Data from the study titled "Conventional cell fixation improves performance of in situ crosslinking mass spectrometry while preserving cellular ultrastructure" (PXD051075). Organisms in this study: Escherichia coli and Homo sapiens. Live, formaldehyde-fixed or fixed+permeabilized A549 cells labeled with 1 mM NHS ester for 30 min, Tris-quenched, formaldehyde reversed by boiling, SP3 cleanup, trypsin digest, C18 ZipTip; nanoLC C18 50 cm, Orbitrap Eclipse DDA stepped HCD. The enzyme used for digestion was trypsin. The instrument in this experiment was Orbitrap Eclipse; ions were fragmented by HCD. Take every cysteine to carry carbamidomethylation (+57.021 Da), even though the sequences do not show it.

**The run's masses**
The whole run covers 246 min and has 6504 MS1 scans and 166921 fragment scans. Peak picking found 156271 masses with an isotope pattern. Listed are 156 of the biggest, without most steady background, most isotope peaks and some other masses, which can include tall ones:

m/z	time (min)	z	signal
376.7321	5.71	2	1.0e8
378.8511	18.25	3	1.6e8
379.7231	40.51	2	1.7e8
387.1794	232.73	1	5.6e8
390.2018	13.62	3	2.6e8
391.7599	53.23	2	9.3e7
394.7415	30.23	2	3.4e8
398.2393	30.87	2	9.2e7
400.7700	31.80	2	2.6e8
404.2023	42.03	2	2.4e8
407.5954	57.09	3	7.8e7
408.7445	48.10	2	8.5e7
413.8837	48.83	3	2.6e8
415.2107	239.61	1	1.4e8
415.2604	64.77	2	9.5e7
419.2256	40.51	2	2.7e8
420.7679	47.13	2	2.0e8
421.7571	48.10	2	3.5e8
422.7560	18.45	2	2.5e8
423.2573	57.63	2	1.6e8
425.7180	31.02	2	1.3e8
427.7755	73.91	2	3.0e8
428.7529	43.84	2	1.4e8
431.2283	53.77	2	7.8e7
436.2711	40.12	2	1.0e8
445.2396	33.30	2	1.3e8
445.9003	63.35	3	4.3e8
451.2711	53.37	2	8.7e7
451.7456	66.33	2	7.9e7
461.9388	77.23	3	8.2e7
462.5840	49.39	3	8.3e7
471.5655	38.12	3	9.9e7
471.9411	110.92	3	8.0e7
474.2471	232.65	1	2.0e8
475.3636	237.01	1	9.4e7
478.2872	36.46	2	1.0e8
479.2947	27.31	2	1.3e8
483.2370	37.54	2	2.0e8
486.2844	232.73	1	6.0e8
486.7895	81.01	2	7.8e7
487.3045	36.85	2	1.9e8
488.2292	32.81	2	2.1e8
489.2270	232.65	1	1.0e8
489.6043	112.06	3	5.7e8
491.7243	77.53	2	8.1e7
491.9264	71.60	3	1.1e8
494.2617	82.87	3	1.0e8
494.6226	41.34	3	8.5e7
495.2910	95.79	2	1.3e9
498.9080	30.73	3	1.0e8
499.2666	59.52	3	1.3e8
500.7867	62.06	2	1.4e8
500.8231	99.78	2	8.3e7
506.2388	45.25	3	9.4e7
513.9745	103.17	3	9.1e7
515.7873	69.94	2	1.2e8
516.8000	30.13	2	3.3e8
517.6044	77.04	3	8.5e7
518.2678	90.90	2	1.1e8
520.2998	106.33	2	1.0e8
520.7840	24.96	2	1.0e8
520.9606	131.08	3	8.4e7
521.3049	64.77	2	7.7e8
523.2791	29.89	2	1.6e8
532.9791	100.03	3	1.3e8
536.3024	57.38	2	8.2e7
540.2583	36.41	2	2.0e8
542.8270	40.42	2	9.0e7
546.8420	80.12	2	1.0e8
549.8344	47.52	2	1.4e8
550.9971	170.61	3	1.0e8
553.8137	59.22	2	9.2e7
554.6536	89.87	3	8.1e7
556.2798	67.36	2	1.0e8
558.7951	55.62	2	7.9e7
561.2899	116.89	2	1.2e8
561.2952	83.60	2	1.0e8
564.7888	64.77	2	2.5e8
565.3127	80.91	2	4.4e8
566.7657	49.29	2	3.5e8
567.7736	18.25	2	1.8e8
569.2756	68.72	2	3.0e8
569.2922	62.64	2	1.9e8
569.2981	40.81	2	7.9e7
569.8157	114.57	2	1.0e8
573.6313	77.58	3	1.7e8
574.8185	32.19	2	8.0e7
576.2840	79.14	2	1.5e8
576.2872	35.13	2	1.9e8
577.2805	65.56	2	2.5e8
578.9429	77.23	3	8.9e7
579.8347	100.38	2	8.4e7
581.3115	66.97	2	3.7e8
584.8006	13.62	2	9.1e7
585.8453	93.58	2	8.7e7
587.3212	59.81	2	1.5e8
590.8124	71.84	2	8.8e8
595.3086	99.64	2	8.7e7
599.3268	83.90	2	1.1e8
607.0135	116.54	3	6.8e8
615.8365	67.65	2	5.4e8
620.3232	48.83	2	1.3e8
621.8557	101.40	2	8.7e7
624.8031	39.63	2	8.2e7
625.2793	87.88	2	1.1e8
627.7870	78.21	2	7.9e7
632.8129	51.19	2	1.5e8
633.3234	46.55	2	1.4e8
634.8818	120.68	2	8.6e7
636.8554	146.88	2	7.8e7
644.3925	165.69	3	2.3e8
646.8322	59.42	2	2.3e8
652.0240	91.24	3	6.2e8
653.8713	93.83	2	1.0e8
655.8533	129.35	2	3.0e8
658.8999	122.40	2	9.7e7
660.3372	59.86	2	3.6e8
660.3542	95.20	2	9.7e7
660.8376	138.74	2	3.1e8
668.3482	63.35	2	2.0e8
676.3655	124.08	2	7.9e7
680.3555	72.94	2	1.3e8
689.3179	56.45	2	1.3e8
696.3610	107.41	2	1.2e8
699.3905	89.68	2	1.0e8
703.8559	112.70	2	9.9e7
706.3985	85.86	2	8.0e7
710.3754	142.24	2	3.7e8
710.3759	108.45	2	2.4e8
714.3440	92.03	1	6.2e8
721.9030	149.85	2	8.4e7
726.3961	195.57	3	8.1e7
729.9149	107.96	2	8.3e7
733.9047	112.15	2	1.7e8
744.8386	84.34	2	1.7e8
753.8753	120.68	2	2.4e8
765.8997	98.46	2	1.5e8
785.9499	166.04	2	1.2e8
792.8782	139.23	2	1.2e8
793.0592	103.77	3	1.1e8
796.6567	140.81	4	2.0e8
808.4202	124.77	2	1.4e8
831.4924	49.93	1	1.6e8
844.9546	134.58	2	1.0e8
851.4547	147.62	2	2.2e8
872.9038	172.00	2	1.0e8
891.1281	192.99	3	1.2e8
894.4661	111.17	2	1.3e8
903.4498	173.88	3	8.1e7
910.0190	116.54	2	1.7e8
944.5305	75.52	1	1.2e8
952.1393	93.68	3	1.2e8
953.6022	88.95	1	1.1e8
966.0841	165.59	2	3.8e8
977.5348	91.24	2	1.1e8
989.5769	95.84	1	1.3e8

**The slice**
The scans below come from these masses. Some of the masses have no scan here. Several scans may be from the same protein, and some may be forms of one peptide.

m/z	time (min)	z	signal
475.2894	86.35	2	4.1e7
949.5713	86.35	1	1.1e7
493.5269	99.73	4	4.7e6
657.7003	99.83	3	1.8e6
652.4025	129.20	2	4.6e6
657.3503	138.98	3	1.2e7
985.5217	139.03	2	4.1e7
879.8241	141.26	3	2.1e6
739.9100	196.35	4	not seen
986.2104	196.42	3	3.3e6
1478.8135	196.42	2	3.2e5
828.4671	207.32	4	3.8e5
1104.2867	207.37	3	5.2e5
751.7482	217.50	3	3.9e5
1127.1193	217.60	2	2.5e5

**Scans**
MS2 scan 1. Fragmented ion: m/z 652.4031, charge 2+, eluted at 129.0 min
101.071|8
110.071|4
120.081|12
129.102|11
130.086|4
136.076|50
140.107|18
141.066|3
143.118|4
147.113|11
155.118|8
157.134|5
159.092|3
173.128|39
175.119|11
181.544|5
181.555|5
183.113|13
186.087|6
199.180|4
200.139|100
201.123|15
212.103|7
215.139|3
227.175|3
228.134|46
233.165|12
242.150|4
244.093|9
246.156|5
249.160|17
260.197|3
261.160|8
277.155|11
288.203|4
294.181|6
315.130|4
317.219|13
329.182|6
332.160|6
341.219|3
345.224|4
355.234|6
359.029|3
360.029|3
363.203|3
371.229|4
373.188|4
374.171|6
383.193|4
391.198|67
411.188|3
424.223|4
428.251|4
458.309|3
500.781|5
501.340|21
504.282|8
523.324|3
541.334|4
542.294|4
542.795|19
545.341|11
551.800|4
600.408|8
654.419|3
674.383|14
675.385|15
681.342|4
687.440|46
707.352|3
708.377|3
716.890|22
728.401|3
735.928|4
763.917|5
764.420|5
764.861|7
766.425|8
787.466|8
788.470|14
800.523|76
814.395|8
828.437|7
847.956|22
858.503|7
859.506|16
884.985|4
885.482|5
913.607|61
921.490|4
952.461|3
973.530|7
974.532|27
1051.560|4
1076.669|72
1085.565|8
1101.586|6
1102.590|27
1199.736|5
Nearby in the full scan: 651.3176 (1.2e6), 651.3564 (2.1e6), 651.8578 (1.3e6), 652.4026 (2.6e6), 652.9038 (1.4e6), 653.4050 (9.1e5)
Possible sequences:
1. NLYIISVK(prop)GIK, 90%
Protein: Large ribosomal subunit protein uL14 (RPL23, P62829)
Peak assignments:
mz,ion
129.102,y1-H2O
130.086,y1-NH3
136.076,imm(Y)
147.113,y1
173.128,IS-CO internal
183.113,IS-H2O internal
199.180,II-CO internal
200.139,a2
201.123,IS internal
227.175,II internal
228.134,b2
242.150,K(prop)G internal
249.160,LY-CO internal
260.197,y2
277.155,LY internal
317.219,y3
341.219,VK(prop)G internal
355.234,K(prop)GI internal
363.203,a3
371.229,SVK(prop) internal
373.188,b3-H2O
374.171,b3-NH3
391.198,b3
428.251,SVK(prop)G internal
501.340,y4
504.282,b4
600.408,y5
687.440,y6
800.523,y7
913.607,y8
1076.669,y9

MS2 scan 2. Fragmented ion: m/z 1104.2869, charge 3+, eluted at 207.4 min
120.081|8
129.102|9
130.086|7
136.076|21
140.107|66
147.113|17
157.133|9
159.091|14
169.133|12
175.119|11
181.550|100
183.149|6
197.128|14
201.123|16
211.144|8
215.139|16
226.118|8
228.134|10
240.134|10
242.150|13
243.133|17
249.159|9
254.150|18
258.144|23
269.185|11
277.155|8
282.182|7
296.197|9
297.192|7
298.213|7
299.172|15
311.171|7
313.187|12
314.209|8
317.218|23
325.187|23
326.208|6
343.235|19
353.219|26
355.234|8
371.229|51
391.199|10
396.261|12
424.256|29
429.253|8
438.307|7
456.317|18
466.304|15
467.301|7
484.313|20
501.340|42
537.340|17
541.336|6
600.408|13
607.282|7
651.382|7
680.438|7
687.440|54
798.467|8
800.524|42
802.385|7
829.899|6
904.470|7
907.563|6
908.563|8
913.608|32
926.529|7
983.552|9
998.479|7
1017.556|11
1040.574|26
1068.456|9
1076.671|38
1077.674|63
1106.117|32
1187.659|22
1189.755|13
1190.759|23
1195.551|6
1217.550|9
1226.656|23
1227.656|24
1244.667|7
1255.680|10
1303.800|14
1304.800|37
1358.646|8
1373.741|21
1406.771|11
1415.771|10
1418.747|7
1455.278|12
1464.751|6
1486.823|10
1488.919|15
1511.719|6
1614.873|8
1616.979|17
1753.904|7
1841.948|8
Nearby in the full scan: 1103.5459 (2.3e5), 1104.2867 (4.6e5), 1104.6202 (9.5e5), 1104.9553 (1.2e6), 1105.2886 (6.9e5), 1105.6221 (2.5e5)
Relative to scan 1, the neutral mass is about 2007.05 Da heavier. The peaks in common include that scan's y1, y3, y4, y5, y6, y7, y8 and y9.
Possible sequences:
1. ISLGLPVGAVINCADNTGAK(prop)NLYIISVK(prop)GIK, 85%
Protein: Large ribosomal subunit protein uL14 (RPL23, P62829)
Peak assignments:
mz,ion
129.102,y1-H2O
130.086,y1-NH3
136.076,imm(Y)
147.113,y1
201.123,b2
228.134,VGA internal
240.134,SLG-H2O internal
254.150,PVG internal
258.144,SLG internal
296.197,b3-H2O
313.187,GAK(prop) internal
314.209,b3
317.218,y3
325.187,PVGA internal
343.235,a4
353.219,b4-H2O
355.234,K(prop)GI internal
371.229,b4
391.199,NLY internal
424.256,PVGAV internal
456.317,a5
466.304,b5-H2O
484.313,b5
501.340,y4
537.340,PVGAVI internal
600.408,y5
680.438,b7
687.440,y6
800.524,y7
907.563,b10
913.608,y8
1076.671,y9
1189.755,y10
1303.800,y11

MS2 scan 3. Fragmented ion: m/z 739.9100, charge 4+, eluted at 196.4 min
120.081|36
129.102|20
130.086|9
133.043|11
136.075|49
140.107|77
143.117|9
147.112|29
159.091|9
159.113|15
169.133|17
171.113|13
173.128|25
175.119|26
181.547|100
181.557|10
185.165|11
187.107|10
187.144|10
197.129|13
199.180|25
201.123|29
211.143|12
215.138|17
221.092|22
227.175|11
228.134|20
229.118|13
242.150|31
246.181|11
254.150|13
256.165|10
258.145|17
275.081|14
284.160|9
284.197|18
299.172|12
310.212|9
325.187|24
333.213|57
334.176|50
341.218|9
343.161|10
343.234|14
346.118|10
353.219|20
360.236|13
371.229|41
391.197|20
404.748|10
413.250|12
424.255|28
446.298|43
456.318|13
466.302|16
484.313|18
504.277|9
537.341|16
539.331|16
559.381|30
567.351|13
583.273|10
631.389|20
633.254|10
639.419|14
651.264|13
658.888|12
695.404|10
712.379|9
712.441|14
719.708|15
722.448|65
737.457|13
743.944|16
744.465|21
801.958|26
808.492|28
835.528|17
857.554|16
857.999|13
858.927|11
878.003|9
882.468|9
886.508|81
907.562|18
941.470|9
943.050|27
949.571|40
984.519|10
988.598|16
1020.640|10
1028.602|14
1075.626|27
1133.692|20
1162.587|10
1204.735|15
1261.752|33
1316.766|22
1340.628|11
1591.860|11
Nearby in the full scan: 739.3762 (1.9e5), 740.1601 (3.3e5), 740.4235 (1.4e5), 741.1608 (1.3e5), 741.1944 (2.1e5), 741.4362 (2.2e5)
Compared with scan 2, the neutral mass is about 354.23 Da lighter. The peaks in common include that scan's b2, b4, b5, b10 and y1. Shifted by that mass: scan 2's y5 to 246.181 (y2 here), y6 to 333.213 (y3 here), y7 to 446.298 (y4 here), y8 to 559.381 (y5 here), y9 to 722.448 (y6 here).
Possible sequences:
1. ISLGLPVGAVINCADNTGAK(prop)NLYIISVK, 90%
Protein: Large ribosomal subunit protein uL14 (RPL23, P62829)
Peak assignments:
mz,ion
129.102,y1-H2O
130.086,y1-NH3
133.043,imm(C(cam))
136.075,imm(Y)
147.112,y1
173.128,a2
201.123,b2
215.138,y4-NH3^2
228.134,VGA internal
246.181,y2
254.150,PVG internal
258.145,SLG internal
284.197,LGL internal
310.212,LPV internal
325.187,PVGA internal
333.213,y3
341.218,GAVI internal
343.234,a4
346.118,NCA internal
353.219,b4-H2O
371.229,b4
391.197,NLY internal
424.255,PVGAV internal
446.298,y4
456.318,a5
466.302,b5-H2O
484.313,b5
537.341,PVGAVI internal
559.381,y5
567.351,y9^2
722.448,y6
737.457,b8
808.492,b9
835.528,y7
907.562,b10
949.571,y8
1020.640,b11
1133.692,y9
1204.735,y10
1261.752,y11
1591.860,y14

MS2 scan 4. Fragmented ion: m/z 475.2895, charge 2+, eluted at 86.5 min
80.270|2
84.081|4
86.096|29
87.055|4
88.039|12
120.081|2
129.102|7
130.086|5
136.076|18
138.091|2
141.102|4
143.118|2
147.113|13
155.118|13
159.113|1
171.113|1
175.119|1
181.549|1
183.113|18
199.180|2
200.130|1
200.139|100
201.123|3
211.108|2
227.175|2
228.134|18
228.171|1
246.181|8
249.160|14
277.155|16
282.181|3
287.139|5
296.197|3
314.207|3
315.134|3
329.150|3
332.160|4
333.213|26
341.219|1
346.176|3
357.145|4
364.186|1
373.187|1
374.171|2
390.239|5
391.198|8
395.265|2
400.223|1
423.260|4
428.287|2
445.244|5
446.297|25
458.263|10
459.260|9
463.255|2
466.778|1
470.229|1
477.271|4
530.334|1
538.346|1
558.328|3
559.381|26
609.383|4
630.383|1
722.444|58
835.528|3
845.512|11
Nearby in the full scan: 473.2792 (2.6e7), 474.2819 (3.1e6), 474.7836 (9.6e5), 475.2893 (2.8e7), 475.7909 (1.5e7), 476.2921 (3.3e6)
Against scan 1, this peptide measures about 354.23 Da lighter. Shared peaks include that scan's b2, b3 and y1. Moved by the same mass: scan 1's y5 to 246.181 (y2 here), y6 to 333.213 (y3 here), y7 to 446.297 (y4 here), y8 to 559.381 (y5 here), y9 to 722.444 (y6 here).
Possible sequences:
1. NLYIISVK, 99%
Protein: Large ribosomal subunit protein uL14 (RPL23, P62829)
Peak assignments:
mz,ion
84.081,imm(K-NH3)
86.096,imm(L/I)
87.055,a1
129.102,y1-H2O
130.086,y1-NH3
136.076,imm(Y)
147.113,y1
183.113,IS-H2O internal
199.180,II-CO internal
200.139,a2
201.123,IS internal
211.108,b2-NH3
227.175,II internal
228.134,b2
228.171,y2-H2O
246.181,y2
249.160,LY-CO internal
277.155,LY internal
296.197,IIS-H2O internal
314.207,IIS internal
333.213,y3
373.187,b3-H2O
374.171,b3-NH3
390.239,LYI internal
391.198,b3
428.287,y4-H2O
446.297,y4
466.778,p-NH3^2
477.271,YIIS internal
559.381,y5
722.444,y6
835.528,y7

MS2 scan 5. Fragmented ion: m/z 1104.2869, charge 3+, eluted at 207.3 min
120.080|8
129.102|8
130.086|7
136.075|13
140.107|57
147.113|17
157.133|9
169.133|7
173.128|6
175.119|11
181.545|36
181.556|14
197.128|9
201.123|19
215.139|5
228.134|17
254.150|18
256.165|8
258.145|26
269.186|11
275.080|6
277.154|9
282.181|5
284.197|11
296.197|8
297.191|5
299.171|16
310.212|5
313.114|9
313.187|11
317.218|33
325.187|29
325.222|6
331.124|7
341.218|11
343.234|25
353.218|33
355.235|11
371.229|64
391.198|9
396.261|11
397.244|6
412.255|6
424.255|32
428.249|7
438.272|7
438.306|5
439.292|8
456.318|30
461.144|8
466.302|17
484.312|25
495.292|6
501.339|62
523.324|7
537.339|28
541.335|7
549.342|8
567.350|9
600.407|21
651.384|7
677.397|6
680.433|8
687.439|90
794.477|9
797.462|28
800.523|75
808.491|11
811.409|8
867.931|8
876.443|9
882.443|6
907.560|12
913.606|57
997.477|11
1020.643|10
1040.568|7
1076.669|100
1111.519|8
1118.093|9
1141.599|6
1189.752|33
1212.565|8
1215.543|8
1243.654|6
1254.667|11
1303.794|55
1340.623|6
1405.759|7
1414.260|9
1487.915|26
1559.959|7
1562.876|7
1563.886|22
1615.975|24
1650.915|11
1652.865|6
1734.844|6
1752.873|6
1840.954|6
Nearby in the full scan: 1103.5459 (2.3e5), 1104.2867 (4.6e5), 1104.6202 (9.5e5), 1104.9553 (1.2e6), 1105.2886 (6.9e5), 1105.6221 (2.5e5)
The same precursor as scan 2 and at about the same time. The peaks in common include that scan's y4, y5, y6, y7, y8, y9, y10 and y11.
Possible sequences:
1. ISLGLPVGAVINCADNTGAK(prop)NLYIISVK(prop)GIK, 90%
Protein: Large ribosomal subunit protein uL14 (RPL23, P62829)
Peak assignments:
mz,ion
129.102,y1-H2O
130.086,y1-NH3
136.075,imm(Y)
147.113,y1
169.133,PV-CO internal
173.128,a2
197.128,PV internal
201.123,b2
228.134,IN internal
254.150,PVG internal
256.165,AK(prop) internal
258.145,SLG internal
275.080,NC internal
277.154,LY internal
284.197,VK(prop) internal
296.197,b3-H2O
299.171,K(prop)N internal
310.212,LPV internal
313.114,DNT-H2O internal
313.187,GAK(prop) internal
317.218,y3
325.187,PVGA internal
331.124,DNT internal
341.218,VK(prop)G internal
343.234,a4
353.218,b4-H2O
355.235,K(prop)GI internal
371.229,b4
391.198,NLY internal
412.255,K(prop)NL internal
424.255,PVGAV internal
428.249,SVK(prop)G internal
456.318,a5
461.144,NCAD internal
466.302,b5-H2O
484.312,b5
501.339,y4
537.339,PVGAVI internal
600.407,y5
680.433,b7
687.439,y6
800.523,y7
808.491,b9
907.560,b10
913.606,y8
1020.643,b11
1076.669,y9
1118.093,b22^2
1189.752,y10
1303.794,y11
1405.759,b27^2
1414.260,y26^2
1487.915,y12
1615.975,y14

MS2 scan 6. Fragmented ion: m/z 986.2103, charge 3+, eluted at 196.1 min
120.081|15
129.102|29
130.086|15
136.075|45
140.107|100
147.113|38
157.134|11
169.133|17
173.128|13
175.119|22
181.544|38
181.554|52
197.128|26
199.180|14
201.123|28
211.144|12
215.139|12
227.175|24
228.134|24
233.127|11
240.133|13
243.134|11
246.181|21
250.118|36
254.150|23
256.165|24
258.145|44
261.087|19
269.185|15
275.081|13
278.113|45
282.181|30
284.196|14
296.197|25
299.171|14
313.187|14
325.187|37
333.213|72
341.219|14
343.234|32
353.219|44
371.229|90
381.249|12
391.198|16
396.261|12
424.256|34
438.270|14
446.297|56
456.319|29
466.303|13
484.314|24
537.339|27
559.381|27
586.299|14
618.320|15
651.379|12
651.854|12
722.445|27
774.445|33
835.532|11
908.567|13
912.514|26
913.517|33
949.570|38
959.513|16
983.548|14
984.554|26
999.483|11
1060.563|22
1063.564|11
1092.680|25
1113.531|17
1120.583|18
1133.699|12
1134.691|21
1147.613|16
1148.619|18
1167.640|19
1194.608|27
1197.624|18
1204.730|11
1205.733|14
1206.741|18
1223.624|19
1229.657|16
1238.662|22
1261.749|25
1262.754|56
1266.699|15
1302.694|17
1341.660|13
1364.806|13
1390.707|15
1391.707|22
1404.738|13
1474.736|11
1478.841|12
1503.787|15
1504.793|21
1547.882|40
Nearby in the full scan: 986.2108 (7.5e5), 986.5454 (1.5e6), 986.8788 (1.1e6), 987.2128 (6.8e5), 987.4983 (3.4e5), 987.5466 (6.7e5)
The same neutral mass as scan 3, at another charge and at about the same time. The peaks in common include scan 3's y4, y5, y6, y7, y8, y9, y10 and y11.
Possible sequences:
1. ISLGLPVGAVINCADNTGAK(prop)NLYIISVK, 90%
Protein: Large ribosomal subunit protein uL14 (RPL23, P62829)
Peak assignments:
mz,ion
129.102,y1-H2O
130.086,y1-NH3
136.075,imm(Y)
147.113,y1
173.128,a2
201.123,b2
215.139,y4-NH3^2
228.134,VGA internal
240.133,SLG-H2O internal
246.181,y2
254.150,PVG internal
258.145,SLG internal
284.196,LGL internal
296.197,b3-H2O
313.187,GAK(prop) internal
325.187,PVGA internal
333.213,y3
341.219,GAVI internal
343.234,a4
353.219,b4-H2O
371.229,b4
381.249,LGLP internal
391.198,NLY internal
424.256,PVGAV internal
446.297,y4
456.319,a5
466.303,b5-H2O
484.314,b5
537.339,PVGAVI internal
559.381,y5
722.445,y6
835.532,y7
949.570,y8
1133.699,y9
1134.691,b12
1204.730,y10
1205.733,y10 M+1
1206.741,y10 M+2
1261.749,y11

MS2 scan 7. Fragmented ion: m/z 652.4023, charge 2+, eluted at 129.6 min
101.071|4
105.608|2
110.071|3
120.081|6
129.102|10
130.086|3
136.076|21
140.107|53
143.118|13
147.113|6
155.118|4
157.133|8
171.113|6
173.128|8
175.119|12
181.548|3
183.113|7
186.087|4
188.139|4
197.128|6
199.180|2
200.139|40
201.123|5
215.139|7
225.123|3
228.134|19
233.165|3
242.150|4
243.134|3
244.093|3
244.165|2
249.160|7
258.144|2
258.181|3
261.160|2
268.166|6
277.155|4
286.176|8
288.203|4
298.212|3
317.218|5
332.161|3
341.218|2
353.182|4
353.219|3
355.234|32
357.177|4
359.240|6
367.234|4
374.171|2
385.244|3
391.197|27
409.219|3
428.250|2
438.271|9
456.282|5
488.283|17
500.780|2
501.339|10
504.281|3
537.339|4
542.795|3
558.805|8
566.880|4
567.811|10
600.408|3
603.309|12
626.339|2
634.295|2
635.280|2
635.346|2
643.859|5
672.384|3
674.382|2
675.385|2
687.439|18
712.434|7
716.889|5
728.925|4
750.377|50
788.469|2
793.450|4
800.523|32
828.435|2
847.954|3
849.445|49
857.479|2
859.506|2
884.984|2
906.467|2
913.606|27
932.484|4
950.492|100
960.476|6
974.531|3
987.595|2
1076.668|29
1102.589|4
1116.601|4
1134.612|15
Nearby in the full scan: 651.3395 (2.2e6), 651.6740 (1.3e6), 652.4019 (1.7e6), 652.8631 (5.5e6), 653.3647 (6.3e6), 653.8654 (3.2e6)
Same precursor as scan 1. Recurring here: scan 1's y1, y3, y4, y5, y6, y7, y8 and y9.
Possible sequences:
1. NLYIISVK(prop)GIK, 90%
Protein: Large ribosomal subunit protein uL14 (RPL23, P62829)
Peak assignments:
mz,ion
129.102,y1-H2O
130.086,y1-NH3
136.076,imm(Y)
147.113,y1
200.139,a2
228.134,b2
317.218,y3
341.218,VK(prop)G internal
355.234,K(prop)GI internal
374.171,b3-NH3
391.197,b3
428.250,SVK(prop)G internal
501.339,y4
504.281,b4
600.408,y5
687.439,y6
800.523,y7
913.606,y8
987.595,b8
1076.668,y9

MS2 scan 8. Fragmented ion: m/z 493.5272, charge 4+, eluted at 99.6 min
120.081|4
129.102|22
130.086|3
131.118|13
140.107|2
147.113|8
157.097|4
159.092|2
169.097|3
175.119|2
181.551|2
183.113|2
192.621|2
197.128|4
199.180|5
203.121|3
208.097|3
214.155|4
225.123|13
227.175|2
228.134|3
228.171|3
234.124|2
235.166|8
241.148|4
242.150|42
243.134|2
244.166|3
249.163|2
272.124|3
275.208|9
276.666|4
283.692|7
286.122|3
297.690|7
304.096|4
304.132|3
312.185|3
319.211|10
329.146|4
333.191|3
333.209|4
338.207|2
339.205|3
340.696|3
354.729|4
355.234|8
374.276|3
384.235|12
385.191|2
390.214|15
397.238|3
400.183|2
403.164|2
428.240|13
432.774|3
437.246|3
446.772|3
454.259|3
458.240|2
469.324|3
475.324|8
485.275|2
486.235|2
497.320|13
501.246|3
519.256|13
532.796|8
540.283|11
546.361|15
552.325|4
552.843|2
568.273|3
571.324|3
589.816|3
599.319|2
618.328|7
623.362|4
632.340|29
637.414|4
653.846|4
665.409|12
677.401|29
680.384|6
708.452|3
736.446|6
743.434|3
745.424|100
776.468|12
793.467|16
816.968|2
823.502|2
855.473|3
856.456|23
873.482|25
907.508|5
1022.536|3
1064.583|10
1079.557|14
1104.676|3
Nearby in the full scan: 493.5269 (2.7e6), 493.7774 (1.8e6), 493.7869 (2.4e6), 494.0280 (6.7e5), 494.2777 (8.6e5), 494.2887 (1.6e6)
Possible sequences:
1. LNRLPAAGVGDMVMATVKK, 99%
Protein: Large ribosomal subunit protein uL14 (RPL23, P62829)
Peak assignments:
mz,ion
129.102,y1-H2O
130.086,y1-NH3
147.113,y1
192.621,b3^2
228.134,b2
249.163,b4^2
272.124,VGD internal
275.208,y2
286.122,MAT-H2O internal
297.690,b5^2
304.096,GDM internal
304.132,MAT internal
329.146,GVGD internal
333.209,b6^2
339.205,y6^2
374.276,y3
384.235,b3
397.238,b8^2
403.164,VGDM internal
446.772,b9^2
454.259,y8^2
469.324,a4
475.324,y4
497.320,b4
532.796,b11^2
540.283,y10^2
546.361,y5
589.816,y11^2
618.328,y12^2
637.414,a6
653.846,y13^2
665.409,b6
677.401,y6
708.452,a7
736.446,b7
776.468,y7
793.467,b8
907.508,y8
1022.536,y9
1064.583,b11
1079.557,y10
Probably co-isolated: IQILEGWK (2+), giving b2 242.150, y2 333.191, b3 355.234, y3 390.214, y4 519.256, y5 632.340, y6 745.424, y7 873.482

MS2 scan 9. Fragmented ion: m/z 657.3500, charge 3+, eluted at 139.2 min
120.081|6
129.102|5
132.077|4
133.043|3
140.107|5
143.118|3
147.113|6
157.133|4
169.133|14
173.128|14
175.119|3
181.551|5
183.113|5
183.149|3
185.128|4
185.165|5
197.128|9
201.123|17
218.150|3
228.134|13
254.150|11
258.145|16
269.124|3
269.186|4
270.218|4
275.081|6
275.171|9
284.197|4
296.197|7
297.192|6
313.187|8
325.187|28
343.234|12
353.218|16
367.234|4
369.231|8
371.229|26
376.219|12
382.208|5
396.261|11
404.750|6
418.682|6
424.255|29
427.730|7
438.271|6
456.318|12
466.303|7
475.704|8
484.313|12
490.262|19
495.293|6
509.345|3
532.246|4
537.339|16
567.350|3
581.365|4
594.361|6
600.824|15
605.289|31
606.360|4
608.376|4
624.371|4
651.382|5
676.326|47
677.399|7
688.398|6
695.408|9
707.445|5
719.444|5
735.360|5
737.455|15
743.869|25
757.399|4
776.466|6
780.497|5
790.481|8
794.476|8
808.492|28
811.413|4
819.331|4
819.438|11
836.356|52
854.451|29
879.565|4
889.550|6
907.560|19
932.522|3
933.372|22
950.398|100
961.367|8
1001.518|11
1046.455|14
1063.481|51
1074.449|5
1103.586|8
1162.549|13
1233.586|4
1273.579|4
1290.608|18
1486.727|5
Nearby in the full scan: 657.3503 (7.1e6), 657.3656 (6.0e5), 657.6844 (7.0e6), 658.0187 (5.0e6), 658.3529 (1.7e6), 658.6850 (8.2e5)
Relative to scan 6, this peptide measures about 986.58 Da lighter. The peaks in common include that scan's b2, b4, b5 and y1. Moved by the same mass: that scan's y10 to 218.150 (y2 here), y11 to 275.171 (y3 here).
Possible sequences:
1. ISLGLPVGAVINCADNTGAK, 99%
Protein: Large ribosomal subunit protein uL14 (RPL23, P62829)
Peak assignments:
mz,ion
129.102,y1-H2O
133.043,imm(C(cam))
147.113,y1
169.133,PV-CO internal
173.128,a2
183.113,b2-H2O
197.128,PV internal
201.123,b2
218.150,y2
228.134,IN internal
254.150,PVG internal
258.145,y3-NH3
275.081,NC internal
275.171,y3
284.197,LGL internal
296.197,b3-H2O
325.187,PVGA internal
343.234,a4
353.218,b4-H2O
367.234,GLPV internal
371.229,b4
376.219,y4
418.682,y8^2
424.255,PVGAV internal
456.318,a5
466.303,b5-H2O
475.704,y9^2
484.313,b5
490.262,y5
532.246,y10^2
537.339,PVGAVI internal
581.365,b6
605.289,y6
676.326,y7
719.444,b8-H2O
735.360,y15-NH3^2
737.455,b8
743.869,y15^2
780.497,a9
790.481,b9-H2O
808.492,b9
819.331,y8-NH3
836.356,y8
879.565,a10
889.550,b10-H2O
907.560,b10
933.372,y9-NH3
950.398,y9
1046.455,y10-NH3
1063.481,y10
1162.549,y11
1233.586,y12
1273.579,y13-NH3
1290.608,y13
1486.727,y15

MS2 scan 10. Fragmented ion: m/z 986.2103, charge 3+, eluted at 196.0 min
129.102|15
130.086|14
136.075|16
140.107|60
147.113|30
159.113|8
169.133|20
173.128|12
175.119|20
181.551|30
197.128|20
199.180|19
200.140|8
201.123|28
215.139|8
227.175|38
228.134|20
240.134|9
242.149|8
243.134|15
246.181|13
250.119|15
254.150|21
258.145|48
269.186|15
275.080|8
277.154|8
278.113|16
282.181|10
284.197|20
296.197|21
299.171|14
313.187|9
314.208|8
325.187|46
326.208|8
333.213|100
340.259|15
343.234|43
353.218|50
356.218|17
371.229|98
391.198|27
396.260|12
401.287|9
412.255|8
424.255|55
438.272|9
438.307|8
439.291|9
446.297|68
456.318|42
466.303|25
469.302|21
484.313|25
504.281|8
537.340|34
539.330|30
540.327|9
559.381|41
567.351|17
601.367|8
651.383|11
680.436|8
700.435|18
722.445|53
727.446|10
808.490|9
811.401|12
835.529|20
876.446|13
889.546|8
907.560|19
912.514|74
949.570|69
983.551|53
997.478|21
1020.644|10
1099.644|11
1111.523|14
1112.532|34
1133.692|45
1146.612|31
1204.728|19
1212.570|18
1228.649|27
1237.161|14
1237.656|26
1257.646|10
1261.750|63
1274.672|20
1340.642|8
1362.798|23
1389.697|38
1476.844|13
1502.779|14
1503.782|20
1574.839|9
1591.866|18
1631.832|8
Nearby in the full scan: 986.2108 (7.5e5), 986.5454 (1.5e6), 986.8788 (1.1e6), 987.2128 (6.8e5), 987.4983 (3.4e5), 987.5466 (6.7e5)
Same precursor as scan 6 and at about the same time. Recurring here: that scan's y4, y5, y6, y7, y8, y9, y10 and y11.
Possible sequences:
1. ISLGLPVGAVINCADNTGAK(prop)NLYIISVK, 90%
Protein: Large ribosomal subunit protein uL14 (RPL23, P62829)
Peak assignments:
mz,ion
129.102,y1-H2O
130.086,y1-NH3
136.075,imm(Y)
147.113,y1
169.133,PV-CO internal
173.128,a2
197.128,PV internal
199.180,II-CO internal
200.140,IN-CO internal
201.123,b2
215.139,y4-NH3^2
227.175,II internal
228.134,IN internal
240.134,SLG-H2O internal
246.181,y2
254.150,PVG internal
258.145,SLG internal
275.080,NC internal
277.154,LY internal
284.197,LGL internal
296.197,b3-H2O
299.171,K(prop)N internal
313.187,GAK(prop) internal
314.208,b3
325.187,PVGA internal
333.213,y3
343.234,a4
353.218,b4-H2O
371.229,b4
391.198,NLY internal
412.255,K(prop)NL internal
424.255,PVGAV internal
446.297,y4
456.318,a5
466.303,b5-H2O
484.313,b5
504.281,NLYI internal
537.340,PVGAVI internal
559.381,y5
567.351,y9^2
680.436,b7
722.445,y6
808.490,b9
835.529,y7
889.546,b10-H2O
907.560,b10
949.570,y8
1020.644,b11
1133.692,y9
1204.728,y10
1228.649,y23-NH3^2
1237.161,y23^2
1237.656,y23^2 M+1
1261.750,y11
1362.798,y12
1476.844,y13
1574.839,y14-NH3
1591.866,y14

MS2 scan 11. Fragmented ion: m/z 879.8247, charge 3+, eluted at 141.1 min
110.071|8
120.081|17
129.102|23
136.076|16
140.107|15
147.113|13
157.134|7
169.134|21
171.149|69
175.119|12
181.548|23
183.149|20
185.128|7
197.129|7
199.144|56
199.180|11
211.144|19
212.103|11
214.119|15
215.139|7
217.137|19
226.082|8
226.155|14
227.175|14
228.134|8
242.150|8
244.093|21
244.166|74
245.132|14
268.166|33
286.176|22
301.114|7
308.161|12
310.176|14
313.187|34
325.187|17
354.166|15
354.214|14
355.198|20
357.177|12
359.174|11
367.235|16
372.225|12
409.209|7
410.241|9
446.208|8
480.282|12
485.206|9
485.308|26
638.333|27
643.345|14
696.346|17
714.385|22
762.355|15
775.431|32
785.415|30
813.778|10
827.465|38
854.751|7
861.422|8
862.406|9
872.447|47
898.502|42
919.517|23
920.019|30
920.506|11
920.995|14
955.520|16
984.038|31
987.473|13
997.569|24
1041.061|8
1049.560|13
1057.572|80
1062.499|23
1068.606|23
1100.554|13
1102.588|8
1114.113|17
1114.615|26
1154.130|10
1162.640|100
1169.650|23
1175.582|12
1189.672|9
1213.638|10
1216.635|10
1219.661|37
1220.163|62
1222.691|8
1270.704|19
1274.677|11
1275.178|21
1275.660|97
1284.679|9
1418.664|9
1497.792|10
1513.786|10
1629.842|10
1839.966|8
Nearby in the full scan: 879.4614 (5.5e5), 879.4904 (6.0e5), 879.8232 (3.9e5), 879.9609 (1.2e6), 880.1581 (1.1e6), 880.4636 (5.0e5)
Possible sequences:
1. K(prop)AKEAPFVPVGIAGFAAIVAYGLYK with an M+1 precursor, 40%
Protein: HIG1 domain family member 1A, mitochondrial (HIGD1A, Q9Y241), if the peptide is right
Peak assignments:
mz,ion
120.081,imm(F)
129.102,y1-H2O
136.076,imm(Y)
147.113,y1
157.134,a1
310.176,y2
367.235,b3-NH3
480.282,y4
643.345,y5
714.385,y6
997.569,y9
1068.606,y10

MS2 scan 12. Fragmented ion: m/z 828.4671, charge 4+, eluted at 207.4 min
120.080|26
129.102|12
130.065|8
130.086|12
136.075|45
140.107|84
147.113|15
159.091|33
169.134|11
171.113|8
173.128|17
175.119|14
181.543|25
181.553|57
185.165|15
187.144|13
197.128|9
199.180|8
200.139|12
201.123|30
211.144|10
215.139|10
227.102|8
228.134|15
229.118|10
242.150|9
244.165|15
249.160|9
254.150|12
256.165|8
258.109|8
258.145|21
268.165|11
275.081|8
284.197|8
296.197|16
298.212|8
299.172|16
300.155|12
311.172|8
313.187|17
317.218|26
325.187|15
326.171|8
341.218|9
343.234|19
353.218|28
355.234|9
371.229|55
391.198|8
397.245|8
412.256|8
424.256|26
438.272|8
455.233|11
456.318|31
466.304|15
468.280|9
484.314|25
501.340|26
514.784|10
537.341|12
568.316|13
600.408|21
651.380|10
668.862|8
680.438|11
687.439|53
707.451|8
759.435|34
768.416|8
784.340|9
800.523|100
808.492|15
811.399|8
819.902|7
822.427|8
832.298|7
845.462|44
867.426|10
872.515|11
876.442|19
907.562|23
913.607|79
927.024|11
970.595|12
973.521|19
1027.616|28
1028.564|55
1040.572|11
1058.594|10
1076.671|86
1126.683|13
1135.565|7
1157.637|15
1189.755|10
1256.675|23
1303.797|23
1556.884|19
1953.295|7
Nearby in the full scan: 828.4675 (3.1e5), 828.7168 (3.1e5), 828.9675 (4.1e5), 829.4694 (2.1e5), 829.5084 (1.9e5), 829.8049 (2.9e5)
The same neutral mass as scan 2, at another charge and at about the same time. Recurring here: that scan's y4, y5, y6, y7, y8, y9, y10 and y11.
Possible sequences:
1. ISLGLPVGAVINCADNTGAK(prop)NLYIISVK(prop)GIK, 90%
Protein: Large ribosomal subunit protein uL14 (RPL23, P62829)
Peak assignments:
mz,ion
129.102,y1-H2O
130.086,y1-NH3
136.075,imm(Y)
147.113,y1
173.128,a2
201.123,b2
228.134,VGA internal
254.150,PVG internal
258.145,SLG internal
268.165,GLP internal
284.197,LGL internal
296.197,b3-H2O
313.187,GAK(prop) internal
317.218,y3
325.187,PVGA internal
341.218,VK(prop)G internal
343.234,a4
353.218,b4-H2O
355.234,K(prop)GI internal
371.229,b4
391.198,NLY internal
412.256,K(prop)NL internal
424.256,PVGAV internal
456.318,a5
466.304,b5-H2O
484.314,b5
501.340,y4
537.341,PVGAVI internal
600.408,y5
680.438,b7
687.439,y6
800.523,y7
808.492,b9
907.562,b10
913.607,y8
1076.671,y9
1189.755,y10
1303.797,y11

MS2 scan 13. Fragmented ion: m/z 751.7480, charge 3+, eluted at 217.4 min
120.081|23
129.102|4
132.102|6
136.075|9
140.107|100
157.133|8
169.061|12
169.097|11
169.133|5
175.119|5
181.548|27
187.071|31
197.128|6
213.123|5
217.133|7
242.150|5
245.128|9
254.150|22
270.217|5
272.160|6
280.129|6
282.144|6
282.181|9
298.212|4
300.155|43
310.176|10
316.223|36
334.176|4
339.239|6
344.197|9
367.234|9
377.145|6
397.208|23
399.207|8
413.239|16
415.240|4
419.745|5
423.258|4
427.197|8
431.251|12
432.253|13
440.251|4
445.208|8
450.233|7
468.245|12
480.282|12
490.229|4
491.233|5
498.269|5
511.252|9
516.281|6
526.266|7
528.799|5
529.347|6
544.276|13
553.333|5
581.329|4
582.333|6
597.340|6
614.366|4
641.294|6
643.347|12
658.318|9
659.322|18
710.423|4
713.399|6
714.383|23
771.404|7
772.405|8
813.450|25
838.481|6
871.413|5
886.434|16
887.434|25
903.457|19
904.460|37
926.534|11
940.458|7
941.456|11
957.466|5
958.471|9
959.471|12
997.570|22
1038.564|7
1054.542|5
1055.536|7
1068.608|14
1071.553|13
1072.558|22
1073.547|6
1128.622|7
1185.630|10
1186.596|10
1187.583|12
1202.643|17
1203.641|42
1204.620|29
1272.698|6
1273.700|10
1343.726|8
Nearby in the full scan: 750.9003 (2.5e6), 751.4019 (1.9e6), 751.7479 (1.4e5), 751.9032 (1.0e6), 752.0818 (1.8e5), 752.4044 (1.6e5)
Possible sequences:
1. EAPFVPVGIAGFAAIVAYGLYK, 99%
Protein: HIG1 domain family member 1A, mitochondrial (HIGD1A, Q9Y241)
Peak assignments:
mz,ion
120.081,imm(F)
129.102,y1-H2O
136.075,imm(Y)
280.129,b3-H2O
310.176,y2
423.258,y3
427.197,b4-H2O
445.208,b4
480.282,y4
516.281,a5
526.266,b5-H2O
544.276,b5
643.347,y5
714.383,y6
813.450,y7
926.534,y8
997.570,y9
1038.564,b11
1068.608,y10
1185.630,b12
1272.698,y12
1343.726,y13

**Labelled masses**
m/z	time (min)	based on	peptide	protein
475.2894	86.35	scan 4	NLYIISVK	RPL23
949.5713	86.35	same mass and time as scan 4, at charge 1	NLYIISVK	RPL23
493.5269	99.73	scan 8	LNRLPAAGVGDMVMATVKK	RPL23
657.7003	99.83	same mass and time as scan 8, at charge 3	LNRLPAAGVGDMVMATVKK	RPL23
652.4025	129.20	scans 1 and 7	NLYIISVK(prop)GIK	RPL23
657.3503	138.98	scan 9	ISLGLPVGAVINCADNTGAK	RPL23
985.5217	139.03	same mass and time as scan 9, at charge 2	ISLGLPVGAVINCADNTGAK	RPL23
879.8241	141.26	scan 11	K(prop)AKEAPFVPVGIAGFAAIVAYGLYK with an M+1 precursor (only a guess)	HIGD1A, if the peptide is right
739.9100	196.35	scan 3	ISLGLPVGAVINCADNTGAK(prop)NLYIISVK	RPL23
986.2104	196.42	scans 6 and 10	ISLGLPVGAVINCADNTGAK(prop)NLYIISVK	RPL23
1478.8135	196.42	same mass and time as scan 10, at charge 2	ISLGLPVGAVINCADNTGAK(prop)NLYIISVK	RPL23
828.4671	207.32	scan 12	ISLGLPVGAVINCADNTGAK(prop)NLYIISVK(prop)GIK	RPL23
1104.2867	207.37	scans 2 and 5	ISLGLPVGAVINCADNTGAK(prop)NLYIISVK(prop)GIK	RPL23
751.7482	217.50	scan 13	EAPFVPVGIAGFAAIVAYGLYK	HIGD1A
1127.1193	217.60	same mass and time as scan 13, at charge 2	EAPFVPVGIAGFAAIVAYGLYK	HIGD1A

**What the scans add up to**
- Scans 1, 2, 3, 4, 5, 6, 7, 8, 9, 10 and 12: 6 peptides of Large ribosomal subunit protein uL14 (RPL23, P62829). These scans cover residues 16-46 and 49-67 of its 140 residues.